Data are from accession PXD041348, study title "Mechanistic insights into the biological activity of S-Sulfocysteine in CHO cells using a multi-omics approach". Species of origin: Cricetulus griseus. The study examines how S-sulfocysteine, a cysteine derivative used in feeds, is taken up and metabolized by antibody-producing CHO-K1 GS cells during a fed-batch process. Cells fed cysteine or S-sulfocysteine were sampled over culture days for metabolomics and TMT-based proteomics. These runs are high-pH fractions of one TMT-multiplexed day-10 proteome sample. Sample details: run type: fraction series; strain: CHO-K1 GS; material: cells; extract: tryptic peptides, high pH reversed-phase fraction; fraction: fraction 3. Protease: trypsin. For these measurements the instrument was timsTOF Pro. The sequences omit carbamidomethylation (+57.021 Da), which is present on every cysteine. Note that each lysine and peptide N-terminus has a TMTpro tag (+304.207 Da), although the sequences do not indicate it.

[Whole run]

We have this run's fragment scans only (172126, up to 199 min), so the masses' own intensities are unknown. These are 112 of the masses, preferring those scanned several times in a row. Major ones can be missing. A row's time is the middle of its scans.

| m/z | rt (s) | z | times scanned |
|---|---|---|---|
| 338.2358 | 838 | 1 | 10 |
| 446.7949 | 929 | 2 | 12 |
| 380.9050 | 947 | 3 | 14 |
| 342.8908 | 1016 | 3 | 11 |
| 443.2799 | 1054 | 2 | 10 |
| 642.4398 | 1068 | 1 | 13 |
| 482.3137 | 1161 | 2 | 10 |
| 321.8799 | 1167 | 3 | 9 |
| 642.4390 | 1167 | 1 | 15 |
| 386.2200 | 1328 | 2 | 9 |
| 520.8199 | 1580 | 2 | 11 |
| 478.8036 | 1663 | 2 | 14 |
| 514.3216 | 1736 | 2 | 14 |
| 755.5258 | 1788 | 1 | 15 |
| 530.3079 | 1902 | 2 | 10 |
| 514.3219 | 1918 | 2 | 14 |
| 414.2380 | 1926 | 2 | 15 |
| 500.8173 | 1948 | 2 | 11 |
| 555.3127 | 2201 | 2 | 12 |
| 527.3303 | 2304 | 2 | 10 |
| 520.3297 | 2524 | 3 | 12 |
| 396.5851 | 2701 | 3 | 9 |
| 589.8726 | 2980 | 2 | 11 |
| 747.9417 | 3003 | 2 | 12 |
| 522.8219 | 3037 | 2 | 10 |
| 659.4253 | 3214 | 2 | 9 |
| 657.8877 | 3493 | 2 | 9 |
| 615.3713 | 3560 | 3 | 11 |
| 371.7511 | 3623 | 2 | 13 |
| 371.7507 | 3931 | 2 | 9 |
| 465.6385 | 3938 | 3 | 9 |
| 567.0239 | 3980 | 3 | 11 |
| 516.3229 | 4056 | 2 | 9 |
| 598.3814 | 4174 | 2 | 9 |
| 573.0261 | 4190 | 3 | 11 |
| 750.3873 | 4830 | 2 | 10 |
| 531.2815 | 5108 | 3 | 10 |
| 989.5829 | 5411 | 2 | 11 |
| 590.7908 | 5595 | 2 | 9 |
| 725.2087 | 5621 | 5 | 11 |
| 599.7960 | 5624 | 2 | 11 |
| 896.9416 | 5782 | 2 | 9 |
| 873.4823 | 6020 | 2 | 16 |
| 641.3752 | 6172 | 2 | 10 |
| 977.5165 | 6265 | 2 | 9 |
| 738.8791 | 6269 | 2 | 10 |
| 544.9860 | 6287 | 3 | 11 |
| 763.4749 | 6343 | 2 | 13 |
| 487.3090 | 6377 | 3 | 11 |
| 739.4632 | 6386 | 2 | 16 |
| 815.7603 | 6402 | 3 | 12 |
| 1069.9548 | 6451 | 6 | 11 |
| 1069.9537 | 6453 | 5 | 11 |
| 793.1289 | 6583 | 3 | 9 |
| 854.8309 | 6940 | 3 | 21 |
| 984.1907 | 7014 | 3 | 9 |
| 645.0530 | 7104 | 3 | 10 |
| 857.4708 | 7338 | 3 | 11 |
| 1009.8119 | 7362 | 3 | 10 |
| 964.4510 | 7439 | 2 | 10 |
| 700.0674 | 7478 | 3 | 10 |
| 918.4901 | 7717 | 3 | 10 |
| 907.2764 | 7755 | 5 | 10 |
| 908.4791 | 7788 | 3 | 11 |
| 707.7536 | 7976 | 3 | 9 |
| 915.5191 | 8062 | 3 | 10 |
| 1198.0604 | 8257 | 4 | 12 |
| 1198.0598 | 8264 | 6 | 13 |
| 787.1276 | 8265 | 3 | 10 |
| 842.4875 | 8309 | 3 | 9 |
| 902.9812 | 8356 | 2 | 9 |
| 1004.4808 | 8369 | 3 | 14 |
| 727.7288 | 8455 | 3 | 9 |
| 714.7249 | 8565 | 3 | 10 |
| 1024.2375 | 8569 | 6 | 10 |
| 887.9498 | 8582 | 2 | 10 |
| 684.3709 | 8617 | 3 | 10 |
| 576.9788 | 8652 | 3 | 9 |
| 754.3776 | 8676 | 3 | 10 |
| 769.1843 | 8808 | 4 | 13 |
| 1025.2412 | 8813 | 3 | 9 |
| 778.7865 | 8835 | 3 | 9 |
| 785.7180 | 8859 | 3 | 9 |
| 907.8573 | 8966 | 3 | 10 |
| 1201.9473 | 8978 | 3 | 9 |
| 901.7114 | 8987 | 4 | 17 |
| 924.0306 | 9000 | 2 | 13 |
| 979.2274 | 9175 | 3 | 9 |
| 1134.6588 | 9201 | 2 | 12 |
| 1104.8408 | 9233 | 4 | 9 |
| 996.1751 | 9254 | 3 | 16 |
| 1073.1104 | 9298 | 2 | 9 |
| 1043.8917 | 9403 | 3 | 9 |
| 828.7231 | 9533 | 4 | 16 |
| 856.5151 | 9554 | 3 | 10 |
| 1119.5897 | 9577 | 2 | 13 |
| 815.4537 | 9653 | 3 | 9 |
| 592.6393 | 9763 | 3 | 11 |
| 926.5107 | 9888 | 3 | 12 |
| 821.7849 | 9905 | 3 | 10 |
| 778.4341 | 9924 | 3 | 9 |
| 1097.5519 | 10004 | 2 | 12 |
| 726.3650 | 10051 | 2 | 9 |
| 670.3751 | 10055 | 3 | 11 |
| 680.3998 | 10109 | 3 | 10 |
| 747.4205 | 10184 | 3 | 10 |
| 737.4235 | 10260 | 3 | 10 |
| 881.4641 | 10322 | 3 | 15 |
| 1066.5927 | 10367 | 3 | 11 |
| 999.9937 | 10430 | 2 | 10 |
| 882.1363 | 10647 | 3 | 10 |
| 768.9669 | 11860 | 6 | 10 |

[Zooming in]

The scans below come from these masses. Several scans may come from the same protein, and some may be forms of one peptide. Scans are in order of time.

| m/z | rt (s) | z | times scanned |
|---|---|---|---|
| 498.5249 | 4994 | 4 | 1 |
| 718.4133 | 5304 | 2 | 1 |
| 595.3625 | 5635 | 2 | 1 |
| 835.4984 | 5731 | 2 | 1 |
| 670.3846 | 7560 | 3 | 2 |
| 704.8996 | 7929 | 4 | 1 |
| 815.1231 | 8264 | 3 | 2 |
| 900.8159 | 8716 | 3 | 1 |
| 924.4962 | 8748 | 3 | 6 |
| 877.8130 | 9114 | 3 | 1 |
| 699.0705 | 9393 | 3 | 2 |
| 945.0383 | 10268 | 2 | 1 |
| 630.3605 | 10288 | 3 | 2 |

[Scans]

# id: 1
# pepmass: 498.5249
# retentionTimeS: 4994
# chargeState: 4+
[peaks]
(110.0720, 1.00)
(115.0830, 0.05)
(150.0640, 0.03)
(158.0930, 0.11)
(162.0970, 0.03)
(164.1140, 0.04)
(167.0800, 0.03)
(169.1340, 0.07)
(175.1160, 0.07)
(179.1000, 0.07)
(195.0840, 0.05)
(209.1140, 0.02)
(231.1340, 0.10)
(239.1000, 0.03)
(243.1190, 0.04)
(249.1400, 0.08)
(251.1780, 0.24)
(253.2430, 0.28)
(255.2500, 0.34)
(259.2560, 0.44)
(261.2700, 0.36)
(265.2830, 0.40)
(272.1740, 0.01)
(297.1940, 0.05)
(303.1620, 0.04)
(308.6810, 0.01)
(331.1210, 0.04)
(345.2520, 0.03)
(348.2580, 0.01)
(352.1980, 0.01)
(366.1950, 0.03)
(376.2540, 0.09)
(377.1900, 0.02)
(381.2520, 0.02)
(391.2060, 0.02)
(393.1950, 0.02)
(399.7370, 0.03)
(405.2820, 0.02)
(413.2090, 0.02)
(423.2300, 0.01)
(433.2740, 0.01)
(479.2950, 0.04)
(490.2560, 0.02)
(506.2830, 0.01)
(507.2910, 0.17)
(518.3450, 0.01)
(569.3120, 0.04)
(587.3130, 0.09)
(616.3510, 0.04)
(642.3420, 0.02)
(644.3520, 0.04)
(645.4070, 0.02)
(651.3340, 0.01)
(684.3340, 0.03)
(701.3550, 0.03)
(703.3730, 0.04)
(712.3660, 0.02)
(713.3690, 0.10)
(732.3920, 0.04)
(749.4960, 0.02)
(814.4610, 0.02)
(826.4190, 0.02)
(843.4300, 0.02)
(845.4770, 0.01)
Candidate: AMHSLPHVINPVESR
Estimated confidence: 0.99
Peak labels: y_1 at 175.12, y_4 at 490.26, y_5 at 587.31, y_6 at 701.36, b_1 at 376.25, b_2 at 507.29, b_3 at 644.35, b_4^2 at 366.20, y_1-NH3 at 158.09, y_5-H2O at 569.31, y_6-NH3 at 684.33, b_4-H2O at 713.37, a_1 at 348.26, a_2 at 479.30, a_3 at 616.35, immonium H at 110.07

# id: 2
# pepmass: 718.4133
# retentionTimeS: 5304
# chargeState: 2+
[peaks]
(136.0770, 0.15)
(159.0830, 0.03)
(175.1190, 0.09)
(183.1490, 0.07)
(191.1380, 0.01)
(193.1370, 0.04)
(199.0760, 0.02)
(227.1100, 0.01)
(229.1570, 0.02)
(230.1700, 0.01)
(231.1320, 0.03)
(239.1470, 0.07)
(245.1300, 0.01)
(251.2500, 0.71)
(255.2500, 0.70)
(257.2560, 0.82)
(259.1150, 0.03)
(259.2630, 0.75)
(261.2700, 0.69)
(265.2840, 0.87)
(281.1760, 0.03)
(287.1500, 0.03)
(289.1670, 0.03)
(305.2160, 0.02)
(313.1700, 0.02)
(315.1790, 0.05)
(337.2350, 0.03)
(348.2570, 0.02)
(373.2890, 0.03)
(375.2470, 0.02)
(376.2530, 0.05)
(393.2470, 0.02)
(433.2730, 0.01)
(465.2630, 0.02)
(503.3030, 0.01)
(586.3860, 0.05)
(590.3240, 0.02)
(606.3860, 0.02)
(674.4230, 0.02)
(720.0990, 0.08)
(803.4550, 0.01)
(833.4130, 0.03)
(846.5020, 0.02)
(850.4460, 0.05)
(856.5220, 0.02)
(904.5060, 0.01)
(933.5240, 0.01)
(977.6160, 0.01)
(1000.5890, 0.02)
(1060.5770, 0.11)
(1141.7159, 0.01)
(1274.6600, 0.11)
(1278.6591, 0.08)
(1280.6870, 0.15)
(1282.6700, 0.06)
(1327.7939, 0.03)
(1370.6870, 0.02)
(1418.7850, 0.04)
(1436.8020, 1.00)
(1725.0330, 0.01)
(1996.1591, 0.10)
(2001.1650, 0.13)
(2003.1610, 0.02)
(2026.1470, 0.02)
Candidate: APLPYSQISR
Estimated confidence: 0.90
Peak labels: y_1 at 175.12, y_5 at 590.32, y_7 at 850.45, y_9 at 1060.58, b_1 at 376.25, b_3 at 586.39, b_5 at 846.50, b_6 at 933.52, y_5-NH3^2 at 287.15, y_7-NH3 at 833.41, a_1 at 348.26, immonium Y at 136.08, tag ion at 305.22

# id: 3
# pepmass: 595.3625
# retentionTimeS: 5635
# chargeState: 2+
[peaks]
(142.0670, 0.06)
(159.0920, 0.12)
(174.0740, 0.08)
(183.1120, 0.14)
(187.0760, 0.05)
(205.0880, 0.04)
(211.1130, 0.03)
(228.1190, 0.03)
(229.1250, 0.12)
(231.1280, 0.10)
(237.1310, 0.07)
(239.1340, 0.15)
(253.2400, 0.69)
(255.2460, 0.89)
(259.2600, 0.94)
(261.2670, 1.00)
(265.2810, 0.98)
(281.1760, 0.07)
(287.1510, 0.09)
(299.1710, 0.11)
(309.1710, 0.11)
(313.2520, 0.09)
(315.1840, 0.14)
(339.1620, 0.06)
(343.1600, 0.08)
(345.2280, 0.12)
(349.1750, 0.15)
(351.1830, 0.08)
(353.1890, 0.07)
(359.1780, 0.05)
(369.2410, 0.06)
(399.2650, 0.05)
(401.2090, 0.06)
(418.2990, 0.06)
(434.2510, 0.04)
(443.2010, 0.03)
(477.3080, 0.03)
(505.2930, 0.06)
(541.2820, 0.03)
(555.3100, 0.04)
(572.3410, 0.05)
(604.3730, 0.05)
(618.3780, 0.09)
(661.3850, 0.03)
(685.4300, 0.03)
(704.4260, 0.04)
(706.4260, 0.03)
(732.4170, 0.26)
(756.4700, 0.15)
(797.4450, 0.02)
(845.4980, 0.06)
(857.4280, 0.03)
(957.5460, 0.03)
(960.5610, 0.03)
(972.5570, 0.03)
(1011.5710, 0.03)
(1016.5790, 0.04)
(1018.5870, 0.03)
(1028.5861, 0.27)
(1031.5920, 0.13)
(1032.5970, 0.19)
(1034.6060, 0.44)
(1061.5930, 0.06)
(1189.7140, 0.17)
Candidate: EALNIIGR
Estimated confidence: 0.90
Peak labels: y_3 at 345.23, y_5 at 572.34, y_6 at 685.43, y_7 at 756.47, b_1 at 434.25, b_2 at 505.29, b_3 at 618.38, b_4 at 732.42, b_5 at 845.50, a_4 at 704.43, prec at 1189.71

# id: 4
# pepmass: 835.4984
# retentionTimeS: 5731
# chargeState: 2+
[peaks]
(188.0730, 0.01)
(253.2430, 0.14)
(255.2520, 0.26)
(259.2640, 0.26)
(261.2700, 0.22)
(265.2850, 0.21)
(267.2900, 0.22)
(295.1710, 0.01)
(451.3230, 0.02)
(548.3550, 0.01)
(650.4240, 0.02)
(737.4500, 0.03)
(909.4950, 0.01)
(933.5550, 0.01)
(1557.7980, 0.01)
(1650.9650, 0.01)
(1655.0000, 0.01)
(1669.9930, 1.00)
Candidate: LETLTASQAK
Estimated confidence: 0.90
Peak labels: y_1 at 451.32, y_3 at 650.42, y_4 at 737.45, b_6 at 933.56, prec at 1669.99

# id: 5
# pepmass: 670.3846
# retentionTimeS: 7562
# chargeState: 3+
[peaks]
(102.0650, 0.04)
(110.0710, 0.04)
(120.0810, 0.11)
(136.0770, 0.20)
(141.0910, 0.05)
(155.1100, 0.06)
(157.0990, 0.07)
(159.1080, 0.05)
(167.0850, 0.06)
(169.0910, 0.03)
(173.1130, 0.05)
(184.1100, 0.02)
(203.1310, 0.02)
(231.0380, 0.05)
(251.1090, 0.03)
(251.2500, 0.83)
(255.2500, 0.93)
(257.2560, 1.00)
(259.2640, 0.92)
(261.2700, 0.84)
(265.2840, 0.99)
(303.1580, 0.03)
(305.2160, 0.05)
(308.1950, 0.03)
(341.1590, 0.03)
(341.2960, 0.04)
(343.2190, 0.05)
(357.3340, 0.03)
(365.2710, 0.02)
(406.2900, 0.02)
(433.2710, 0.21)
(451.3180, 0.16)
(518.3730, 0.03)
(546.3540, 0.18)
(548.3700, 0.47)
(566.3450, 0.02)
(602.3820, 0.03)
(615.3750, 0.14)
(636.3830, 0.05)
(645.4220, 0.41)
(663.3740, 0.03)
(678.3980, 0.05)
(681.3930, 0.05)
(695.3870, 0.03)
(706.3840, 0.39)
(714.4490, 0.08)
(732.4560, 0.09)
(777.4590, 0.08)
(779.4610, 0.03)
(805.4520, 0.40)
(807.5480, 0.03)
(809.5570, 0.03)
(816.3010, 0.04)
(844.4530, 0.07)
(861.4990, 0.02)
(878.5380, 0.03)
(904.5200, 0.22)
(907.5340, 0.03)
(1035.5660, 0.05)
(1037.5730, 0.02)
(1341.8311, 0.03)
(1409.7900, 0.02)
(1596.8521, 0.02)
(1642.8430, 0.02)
Candidate: QICVVMLESPPK
Estimated confidence: 0.99
Peak labels: y_1 at 451.32, y_2 at 548.37, y_3 at 645.42, y_4 at 732.46, y_5 at 861.50, b_1 at 433.27, b_2 at 546.35, b_3 at 706.38, b_4 at 805.45, b_5 at 904.52, b_6 at 1035.57, y_4-H2O at 714.45, a_4 at 777.46

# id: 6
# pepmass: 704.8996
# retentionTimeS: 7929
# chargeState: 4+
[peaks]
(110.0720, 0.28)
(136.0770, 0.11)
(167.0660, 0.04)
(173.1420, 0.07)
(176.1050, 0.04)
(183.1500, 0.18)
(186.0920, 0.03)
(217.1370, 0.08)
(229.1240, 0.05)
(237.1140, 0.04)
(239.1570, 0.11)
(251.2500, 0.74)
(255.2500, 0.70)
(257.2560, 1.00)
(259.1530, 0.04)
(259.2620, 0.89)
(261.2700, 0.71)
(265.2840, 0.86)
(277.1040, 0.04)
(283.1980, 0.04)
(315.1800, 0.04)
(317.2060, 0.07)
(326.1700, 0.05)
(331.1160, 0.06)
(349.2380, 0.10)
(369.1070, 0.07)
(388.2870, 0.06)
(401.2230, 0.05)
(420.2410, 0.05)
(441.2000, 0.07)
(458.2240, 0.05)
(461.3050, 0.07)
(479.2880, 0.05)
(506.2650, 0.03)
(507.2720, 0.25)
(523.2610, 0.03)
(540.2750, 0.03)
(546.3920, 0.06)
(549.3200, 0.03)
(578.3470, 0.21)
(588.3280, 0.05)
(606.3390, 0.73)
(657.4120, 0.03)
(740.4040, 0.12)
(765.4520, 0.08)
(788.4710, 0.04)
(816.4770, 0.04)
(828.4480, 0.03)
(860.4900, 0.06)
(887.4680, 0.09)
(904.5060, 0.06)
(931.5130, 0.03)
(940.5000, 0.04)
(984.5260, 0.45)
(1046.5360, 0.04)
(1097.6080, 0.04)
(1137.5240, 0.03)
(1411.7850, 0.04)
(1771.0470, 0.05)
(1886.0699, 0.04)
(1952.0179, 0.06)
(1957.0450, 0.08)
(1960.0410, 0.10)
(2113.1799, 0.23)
Candidate: DSVPLDDQLKLPFTVVHER
Estimated confidence: 0.99
Peak labels: y_6 at 740.40, y_7 at 887.47, y_8 at 984.53, y_9 at 1097.61, y_10^2 at 765.45, y_12 at 1771.05, y_13 at 1886.07, b_1 at 420.24, b_2 at 507.27, b_3 at 606.34, b_5 at 816.48, b_6 at 931.51, b_7 at 1046.54, b_10^2 at 860.49, y_4-NH3 at 523.26, b_3-H2O at 588.33, a_3 at 578.35, PLD internal at 326.17, PLDD internal at 441.20, immonium H at 110.07

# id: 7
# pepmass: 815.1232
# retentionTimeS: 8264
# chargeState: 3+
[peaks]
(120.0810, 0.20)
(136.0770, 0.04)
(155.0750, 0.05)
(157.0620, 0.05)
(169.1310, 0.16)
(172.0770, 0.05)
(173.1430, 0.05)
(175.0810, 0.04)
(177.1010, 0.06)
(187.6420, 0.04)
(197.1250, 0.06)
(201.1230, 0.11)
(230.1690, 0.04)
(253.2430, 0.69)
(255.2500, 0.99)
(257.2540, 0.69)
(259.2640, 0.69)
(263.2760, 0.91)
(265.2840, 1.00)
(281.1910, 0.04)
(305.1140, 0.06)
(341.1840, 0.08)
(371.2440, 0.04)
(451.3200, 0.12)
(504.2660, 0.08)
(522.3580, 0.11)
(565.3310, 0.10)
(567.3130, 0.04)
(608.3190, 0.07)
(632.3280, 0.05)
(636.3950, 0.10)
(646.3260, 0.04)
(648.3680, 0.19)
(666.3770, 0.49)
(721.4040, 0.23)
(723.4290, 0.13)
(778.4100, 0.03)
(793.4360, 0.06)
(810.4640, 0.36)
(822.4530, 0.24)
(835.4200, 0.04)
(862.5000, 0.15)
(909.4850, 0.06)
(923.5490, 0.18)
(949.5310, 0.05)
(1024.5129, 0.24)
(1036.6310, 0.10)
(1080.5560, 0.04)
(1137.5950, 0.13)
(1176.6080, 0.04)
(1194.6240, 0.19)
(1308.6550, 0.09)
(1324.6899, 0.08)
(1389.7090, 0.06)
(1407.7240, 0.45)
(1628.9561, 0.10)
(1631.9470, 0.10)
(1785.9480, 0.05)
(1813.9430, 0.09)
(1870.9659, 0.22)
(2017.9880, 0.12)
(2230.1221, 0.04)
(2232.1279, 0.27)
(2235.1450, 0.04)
Candidate: STDLTSDLGNVLISSNAK
Estimated confidence: 0.99
Peak labels: y_1 at 451.32, y_2 at 522.36, y_3 at 636.40, y_4 at 723.43, y_5 at 810.46, y_6 at 923.55, y_7 at 1036.63, b_3 at 608.32, b_4 at 721.40, b_5 at 822.45, b_6 at 909.49, b_7 at 1024.51, b_8 at 1137.60, b_9 at 1194.62, b_10 at 1308.66, b_11 at 1407.72, y_5-NH3 at 793.44, b_9-H2O at 1176.61, b_11-H2O at 1389.71

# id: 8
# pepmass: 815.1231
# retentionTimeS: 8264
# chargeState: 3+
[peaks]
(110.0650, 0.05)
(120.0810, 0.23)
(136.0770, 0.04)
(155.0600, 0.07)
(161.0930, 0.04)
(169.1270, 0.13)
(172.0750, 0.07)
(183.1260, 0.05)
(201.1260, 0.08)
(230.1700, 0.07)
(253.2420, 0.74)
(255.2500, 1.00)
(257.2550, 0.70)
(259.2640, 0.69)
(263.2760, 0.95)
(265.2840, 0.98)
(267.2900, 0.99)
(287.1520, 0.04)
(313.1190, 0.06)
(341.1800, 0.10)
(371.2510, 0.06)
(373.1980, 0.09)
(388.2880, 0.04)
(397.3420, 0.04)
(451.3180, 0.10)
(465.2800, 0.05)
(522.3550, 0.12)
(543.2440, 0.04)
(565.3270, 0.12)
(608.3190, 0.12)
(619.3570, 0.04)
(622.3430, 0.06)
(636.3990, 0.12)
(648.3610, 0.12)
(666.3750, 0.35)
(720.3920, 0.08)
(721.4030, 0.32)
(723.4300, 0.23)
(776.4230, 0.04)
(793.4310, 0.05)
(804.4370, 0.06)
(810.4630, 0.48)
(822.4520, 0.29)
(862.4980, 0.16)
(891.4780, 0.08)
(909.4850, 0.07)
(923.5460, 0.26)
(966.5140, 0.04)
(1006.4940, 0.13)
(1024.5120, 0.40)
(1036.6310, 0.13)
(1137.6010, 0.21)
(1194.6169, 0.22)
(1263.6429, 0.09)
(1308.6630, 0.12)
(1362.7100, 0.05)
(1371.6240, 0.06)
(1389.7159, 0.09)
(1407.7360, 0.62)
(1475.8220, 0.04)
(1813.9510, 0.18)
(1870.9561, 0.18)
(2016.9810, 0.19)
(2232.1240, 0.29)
Same precursor as scan 7 and at about the same time. The peaks in common include that scan's b_11, y_1, y_2, y_3, y_4, y_5, y_6 and y_7.
Candidate: STDLTSDLGNVLISSNAK
Estimated confidence: 0.99
Peak labels: y_1 at 451.32, y_2 at 522.36, y_3 at 636.40, y_4 at 723.43, y_5 at 810.46, y_6 at 923.55, y_7 at 1036.63, b_3 at 608.32, b_4 at 721.40, b_5 at 822.45, b_6 at 909.49, b_7 at 1024.51, b_8 at 1137.60, b_9 at 1194.62, b_10 at 1308.66, b_11 at 1407.74, y_5-NH3 at 793.43, b_5-H2O at 804.44, b_6-H2O at 891.48, b_7-H2O at 1006.49, b_11-H2O at 1389.72

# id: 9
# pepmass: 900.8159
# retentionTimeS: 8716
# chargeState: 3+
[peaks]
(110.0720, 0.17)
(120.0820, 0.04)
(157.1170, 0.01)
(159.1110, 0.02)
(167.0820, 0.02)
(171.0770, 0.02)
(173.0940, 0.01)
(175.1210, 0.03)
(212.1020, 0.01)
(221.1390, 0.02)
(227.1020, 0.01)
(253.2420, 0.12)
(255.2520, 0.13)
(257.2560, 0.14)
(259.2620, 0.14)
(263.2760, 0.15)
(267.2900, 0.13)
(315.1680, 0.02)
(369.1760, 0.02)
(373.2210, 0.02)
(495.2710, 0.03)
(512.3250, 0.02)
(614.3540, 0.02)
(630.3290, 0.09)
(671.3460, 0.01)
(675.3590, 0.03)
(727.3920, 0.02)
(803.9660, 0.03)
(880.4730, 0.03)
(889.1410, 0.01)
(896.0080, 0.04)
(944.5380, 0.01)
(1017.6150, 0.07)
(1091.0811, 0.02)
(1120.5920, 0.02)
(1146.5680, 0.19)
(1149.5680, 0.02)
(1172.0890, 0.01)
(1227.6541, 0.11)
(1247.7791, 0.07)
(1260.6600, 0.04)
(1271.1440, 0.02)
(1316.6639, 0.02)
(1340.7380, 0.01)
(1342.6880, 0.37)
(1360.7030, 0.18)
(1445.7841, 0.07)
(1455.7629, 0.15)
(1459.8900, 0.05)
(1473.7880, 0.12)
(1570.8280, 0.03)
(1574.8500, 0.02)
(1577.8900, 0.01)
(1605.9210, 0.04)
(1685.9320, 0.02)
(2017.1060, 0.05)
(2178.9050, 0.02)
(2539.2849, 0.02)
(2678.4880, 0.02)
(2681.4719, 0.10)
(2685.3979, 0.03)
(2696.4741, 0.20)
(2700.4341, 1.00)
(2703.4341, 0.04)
Candidate: SAQTTSHELTIPNDLIGCIIGR
Estimated confidence: 0.90
Peak labels: y_1 at 175.12, y_6 at 675.36, y_11 at 1227.65, y_12 at 1340.74, b_6 at 880.47, b_8 at 1146.57, b_9^2 at 630.33, b_10 at 1360.70, b_11 at 1473.79, b_12 at 1570.83, b_10-H2O at 1342.69, b_11-H2O at 1455.76, a_11 at 1445.78, prec at 2700.43, immonium H at 110.07

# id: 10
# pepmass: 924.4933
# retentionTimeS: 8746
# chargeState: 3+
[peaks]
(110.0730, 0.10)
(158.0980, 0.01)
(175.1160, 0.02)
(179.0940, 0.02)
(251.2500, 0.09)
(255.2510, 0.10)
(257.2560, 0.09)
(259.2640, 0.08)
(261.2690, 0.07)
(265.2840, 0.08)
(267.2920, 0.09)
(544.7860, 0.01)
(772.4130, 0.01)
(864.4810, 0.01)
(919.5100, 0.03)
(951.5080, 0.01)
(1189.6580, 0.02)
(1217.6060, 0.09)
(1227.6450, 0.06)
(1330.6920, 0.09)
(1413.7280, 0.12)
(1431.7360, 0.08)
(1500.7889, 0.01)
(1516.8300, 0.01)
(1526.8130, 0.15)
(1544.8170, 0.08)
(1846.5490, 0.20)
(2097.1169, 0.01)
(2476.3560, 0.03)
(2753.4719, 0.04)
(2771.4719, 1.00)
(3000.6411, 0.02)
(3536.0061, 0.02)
Relative to scan 9, this peptide measures about 71.03 Da heavier. The peaks in common include that scan's y_1 and y_11. Shifted by that mass: that scan's b_6 to 951.51 (b_7 here), b_8 to 1217.61 (b_9 here), b_10 to 1431.74 (b_11 here), b_11 to 1544.82 (b_12 here).
Candidate: ASAQTTSHELTIPNDLIGCIIGR
Estimated confidence: 0.90
Peak labels: y_1 at 175.12, y_11 at 1227.65, b_6 at 864.48, b_7 at 951.51, b_8^2 at 544.79, b_9 at 1217.61, b_10 at 1330.69, b_11 at 1431.74, b_12 at 1544.82, b_17 at 2097.12, b_11-H2O at 1413.73, b_12-H2O at 1526.81, a_12 at 1516.83, prec at 2771.47, immonium H at 110.07

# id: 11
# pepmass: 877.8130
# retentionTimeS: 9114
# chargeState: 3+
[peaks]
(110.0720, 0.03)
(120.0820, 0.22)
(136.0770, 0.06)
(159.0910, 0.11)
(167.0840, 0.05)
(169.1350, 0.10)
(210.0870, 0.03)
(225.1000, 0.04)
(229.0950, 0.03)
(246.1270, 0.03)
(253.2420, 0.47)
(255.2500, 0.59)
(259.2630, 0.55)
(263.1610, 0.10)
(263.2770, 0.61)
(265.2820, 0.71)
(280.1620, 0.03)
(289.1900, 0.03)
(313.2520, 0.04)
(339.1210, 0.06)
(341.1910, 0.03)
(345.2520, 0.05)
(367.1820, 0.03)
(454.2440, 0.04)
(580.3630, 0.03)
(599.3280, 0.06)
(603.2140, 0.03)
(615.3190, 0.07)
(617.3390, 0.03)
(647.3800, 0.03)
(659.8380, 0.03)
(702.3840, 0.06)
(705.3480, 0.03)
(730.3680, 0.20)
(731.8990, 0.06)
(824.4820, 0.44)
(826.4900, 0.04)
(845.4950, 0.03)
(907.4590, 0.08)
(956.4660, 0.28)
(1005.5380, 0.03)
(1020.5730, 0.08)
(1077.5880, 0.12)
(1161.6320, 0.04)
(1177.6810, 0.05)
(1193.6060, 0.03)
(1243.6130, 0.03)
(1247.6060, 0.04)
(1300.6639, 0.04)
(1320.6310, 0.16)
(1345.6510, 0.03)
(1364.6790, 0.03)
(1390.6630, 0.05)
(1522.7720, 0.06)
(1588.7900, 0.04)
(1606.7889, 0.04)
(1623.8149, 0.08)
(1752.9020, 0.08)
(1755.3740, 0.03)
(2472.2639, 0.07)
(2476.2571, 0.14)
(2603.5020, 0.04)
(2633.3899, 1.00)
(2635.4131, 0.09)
Candidate: GLDTTDIGTCAITAIPFEK
Estimated confidence: 0.90
Peak labels: y_2 at 580.36, y_4 at 824.48, y_9^2 at 647.38, b_6 at 907.46, b_7 at 1020.57, b_8 at 1077.59, b_12 at 1522.77, b_13 at 1623.81, b_10-H2O at 1320.63, immonium F at 120.08

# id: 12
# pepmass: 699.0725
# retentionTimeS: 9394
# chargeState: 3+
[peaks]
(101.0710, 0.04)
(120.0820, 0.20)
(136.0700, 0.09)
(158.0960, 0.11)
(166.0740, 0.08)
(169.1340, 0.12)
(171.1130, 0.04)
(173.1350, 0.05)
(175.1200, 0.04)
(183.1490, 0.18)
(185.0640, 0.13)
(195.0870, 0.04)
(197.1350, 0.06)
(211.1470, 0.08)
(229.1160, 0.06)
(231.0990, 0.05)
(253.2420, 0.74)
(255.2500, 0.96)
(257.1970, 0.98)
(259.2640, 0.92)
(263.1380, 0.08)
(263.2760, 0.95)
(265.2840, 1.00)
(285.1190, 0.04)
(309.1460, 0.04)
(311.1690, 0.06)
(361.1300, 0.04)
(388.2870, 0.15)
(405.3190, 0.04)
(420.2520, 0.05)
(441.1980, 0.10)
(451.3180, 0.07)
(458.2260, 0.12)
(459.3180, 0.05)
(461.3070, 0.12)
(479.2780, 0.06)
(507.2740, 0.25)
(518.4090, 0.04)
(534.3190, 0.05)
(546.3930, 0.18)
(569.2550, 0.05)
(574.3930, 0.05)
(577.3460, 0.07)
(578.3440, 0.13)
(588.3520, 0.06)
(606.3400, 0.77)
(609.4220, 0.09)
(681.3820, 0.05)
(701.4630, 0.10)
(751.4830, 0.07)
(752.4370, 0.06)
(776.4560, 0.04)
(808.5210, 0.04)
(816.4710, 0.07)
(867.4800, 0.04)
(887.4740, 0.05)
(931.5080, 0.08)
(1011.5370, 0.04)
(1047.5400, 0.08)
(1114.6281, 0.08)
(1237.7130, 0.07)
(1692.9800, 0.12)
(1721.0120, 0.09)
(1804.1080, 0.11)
Against scan 6, the neutral mass is about 721.37 Da lighter. The peaks in common include scan 6's b_2, b_3, b_5 and b_6.
Candidate: DSVPLDDQLKLPF
Estimated confidence: 0.99
Peak labels: y_2 at 263.14, y_4 at 808.52, y_5^2 at 461.31, b_2 at 507.27, b_3 at 606.34, b_5 at 816.47, b_6 at 931.51, a_2 at 479.28, a_3 at 578.34, immonium Q at 101.07, immonium F at 120.08

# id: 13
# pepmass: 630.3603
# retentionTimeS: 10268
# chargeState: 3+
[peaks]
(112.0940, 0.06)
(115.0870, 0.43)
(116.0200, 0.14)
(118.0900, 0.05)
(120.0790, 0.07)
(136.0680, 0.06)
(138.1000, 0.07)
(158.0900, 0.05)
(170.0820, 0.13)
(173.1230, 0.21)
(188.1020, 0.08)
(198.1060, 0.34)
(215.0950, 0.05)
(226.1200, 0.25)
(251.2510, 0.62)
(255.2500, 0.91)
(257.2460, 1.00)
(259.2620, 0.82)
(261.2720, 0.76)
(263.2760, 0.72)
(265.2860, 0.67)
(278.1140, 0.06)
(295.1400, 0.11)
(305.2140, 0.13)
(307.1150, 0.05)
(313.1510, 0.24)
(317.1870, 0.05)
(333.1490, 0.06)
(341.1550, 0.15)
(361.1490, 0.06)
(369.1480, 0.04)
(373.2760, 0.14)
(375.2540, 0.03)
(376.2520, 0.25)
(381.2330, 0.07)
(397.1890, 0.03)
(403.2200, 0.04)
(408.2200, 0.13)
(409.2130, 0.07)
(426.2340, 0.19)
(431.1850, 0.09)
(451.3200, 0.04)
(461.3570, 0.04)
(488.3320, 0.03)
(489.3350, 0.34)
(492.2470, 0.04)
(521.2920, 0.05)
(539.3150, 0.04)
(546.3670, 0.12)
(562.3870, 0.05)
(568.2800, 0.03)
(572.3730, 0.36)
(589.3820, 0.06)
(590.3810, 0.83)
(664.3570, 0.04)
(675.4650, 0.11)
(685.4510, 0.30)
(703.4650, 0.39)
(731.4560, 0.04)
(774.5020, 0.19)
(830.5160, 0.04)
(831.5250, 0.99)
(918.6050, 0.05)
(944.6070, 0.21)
Candidate: AITIAGIPQSIIECV
Estimated confidence: 0.98
Peak labels: y_2 at 278.11, b_1 at 376.25, b_2 at 489.34, b_3 at 590.38, b_4 at 703.47, b_5 at 774.50, b_6 at 831.53, b_7 at 944.61, b_3-H2O at 572.37, b_4-H2O at 685.45, a_3 at 562.39, PQS-H2O internal at 295.14, PQS internal at 313.15, IPQS internal at 426.23, PQSII internal at 539.32, tag ion at 305.21

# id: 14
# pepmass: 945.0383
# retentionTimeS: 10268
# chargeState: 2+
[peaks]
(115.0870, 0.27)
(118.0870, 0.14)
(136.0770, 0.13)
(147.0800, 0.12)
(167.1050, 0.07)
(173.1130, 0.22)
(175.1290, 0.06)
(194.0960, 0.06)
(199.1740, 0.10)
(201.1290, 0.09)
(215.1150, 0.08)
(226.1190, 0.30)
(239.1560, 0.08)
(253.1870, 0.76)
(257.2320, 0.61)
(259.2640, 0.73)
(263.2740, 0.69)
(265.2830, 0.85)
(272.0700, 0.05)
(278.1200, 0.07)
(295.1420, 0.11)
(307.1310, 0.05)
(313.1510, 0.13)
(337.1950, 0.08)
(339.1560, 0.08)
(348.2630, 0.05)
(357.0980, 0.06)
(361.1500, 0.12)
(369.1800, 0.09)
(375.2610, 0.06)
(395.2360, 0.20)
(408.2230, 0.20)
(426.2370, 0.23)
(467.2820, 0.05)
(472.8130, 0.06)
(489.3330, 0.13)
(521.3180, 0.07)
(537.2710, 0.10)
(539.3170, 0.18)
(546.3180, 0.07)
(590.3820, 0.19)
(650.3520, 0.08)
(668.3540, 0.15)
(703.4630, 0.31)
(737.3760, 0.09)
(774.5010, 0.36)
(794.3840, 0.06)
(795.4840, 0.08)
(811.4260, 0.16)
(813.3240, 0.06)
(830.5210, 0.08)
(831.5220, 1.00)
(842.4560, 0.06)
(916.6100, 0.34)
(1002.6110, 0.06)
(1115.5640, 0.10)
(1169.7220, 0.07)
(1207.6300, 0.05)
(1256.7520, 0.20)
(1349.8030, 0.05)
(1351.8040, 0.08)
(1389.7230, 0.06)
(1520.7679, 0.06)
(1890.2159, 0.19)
Same neutral mass as scan 13, at another charge and at about the same time. The peaks in common include that scan's b_2, b_3, b_4, b_5, b_6 and y_2.
Candidate: AITIAGIPQSIIECV
Estimated confidence: 0.98
Peak labels: y_1 at 118.09, y_2 at 278.12, y_10 at 1115.56, b_2 at 489.33, b_3 at 590.38, b_4 at 703.46, b_5 at 774.50, b_6 at 831.52, b_9 at 1169.72, b_10 at 1256.75, b_11-H2O at 1351.80, PQS internal at 313.15, PQSII internal at 539.32

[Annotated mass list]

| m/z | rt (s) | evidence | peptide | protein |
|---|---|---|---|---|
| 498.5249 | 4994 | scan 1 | AMHSLPHVINPVESR | Pigs |
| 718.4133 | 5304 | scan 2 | APLPYSQISR | Pigs |
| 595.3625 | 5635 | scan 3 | EALNIIGR | Pigs |
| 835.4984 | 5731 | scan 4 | LETLTASQAK | Acbd5 |
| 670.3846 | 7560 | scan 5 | QICVVMLESPPK | Poly(RC)-binding protein 2 (G3HV39) |
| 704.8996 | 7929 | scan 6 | DSVPLDDQLKLPFTVVHER | Pigs |
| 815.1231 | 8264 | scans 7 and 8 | STDLTSDLGNVLISSNAK | Acbd5 |
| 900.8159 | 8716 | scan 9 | SAQTTSHELTIPNDLIGCIIGR | Poly(RC)-binding protein 2 (G3HV39) |
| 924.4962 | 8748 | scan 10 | ASAQTTSHELTIPNDLIGCIIGR | Poly(RC)-binding protein 2 (G3HV39) |
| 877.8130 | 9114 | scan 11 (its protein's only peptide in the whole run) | GLDTTDIGTCAITAIPFEK | Transmembrane protein KIAA1109 homolog isoform X10 (A0A9J7F5C9) (rests on one peptide) |
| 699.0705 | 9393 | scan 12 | DSVPLDDQLKLPF | Pigs |
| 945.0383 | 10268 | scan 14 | AITIAGIPQSIIECV | Poly(RC)-binding protein 2 (G3HV39) |
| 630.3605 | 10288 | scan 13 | AITIAGIPQSIIECV | Poly(RC)-binding protein 2 (G3HV39) |

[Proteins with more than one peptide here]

- Scans 1, 2, 3, 6 and 12: 5 peptides of GPI transamidase component PIG-S (Pigs, G3IK45). These scans cover residues 44-53, 72-90, 177-184 and 296-310 of its 555 residues.
- Scans 4, 7 and 8: 2 peptides of Acyl-CoA-binding domain-containing protein 5 (Acbd5, A0A9J7GUK2). These scans cover residues 159-176 and 446-455 of its 514 residues.
- Scans 5, 9, 10, 13 and 14: 4 peptides of Poly(RC)-binding protein 2 (I79_014816, G3HV39). These scans cover residues 145-159, 161-172 and 280-302 of its 362 residues.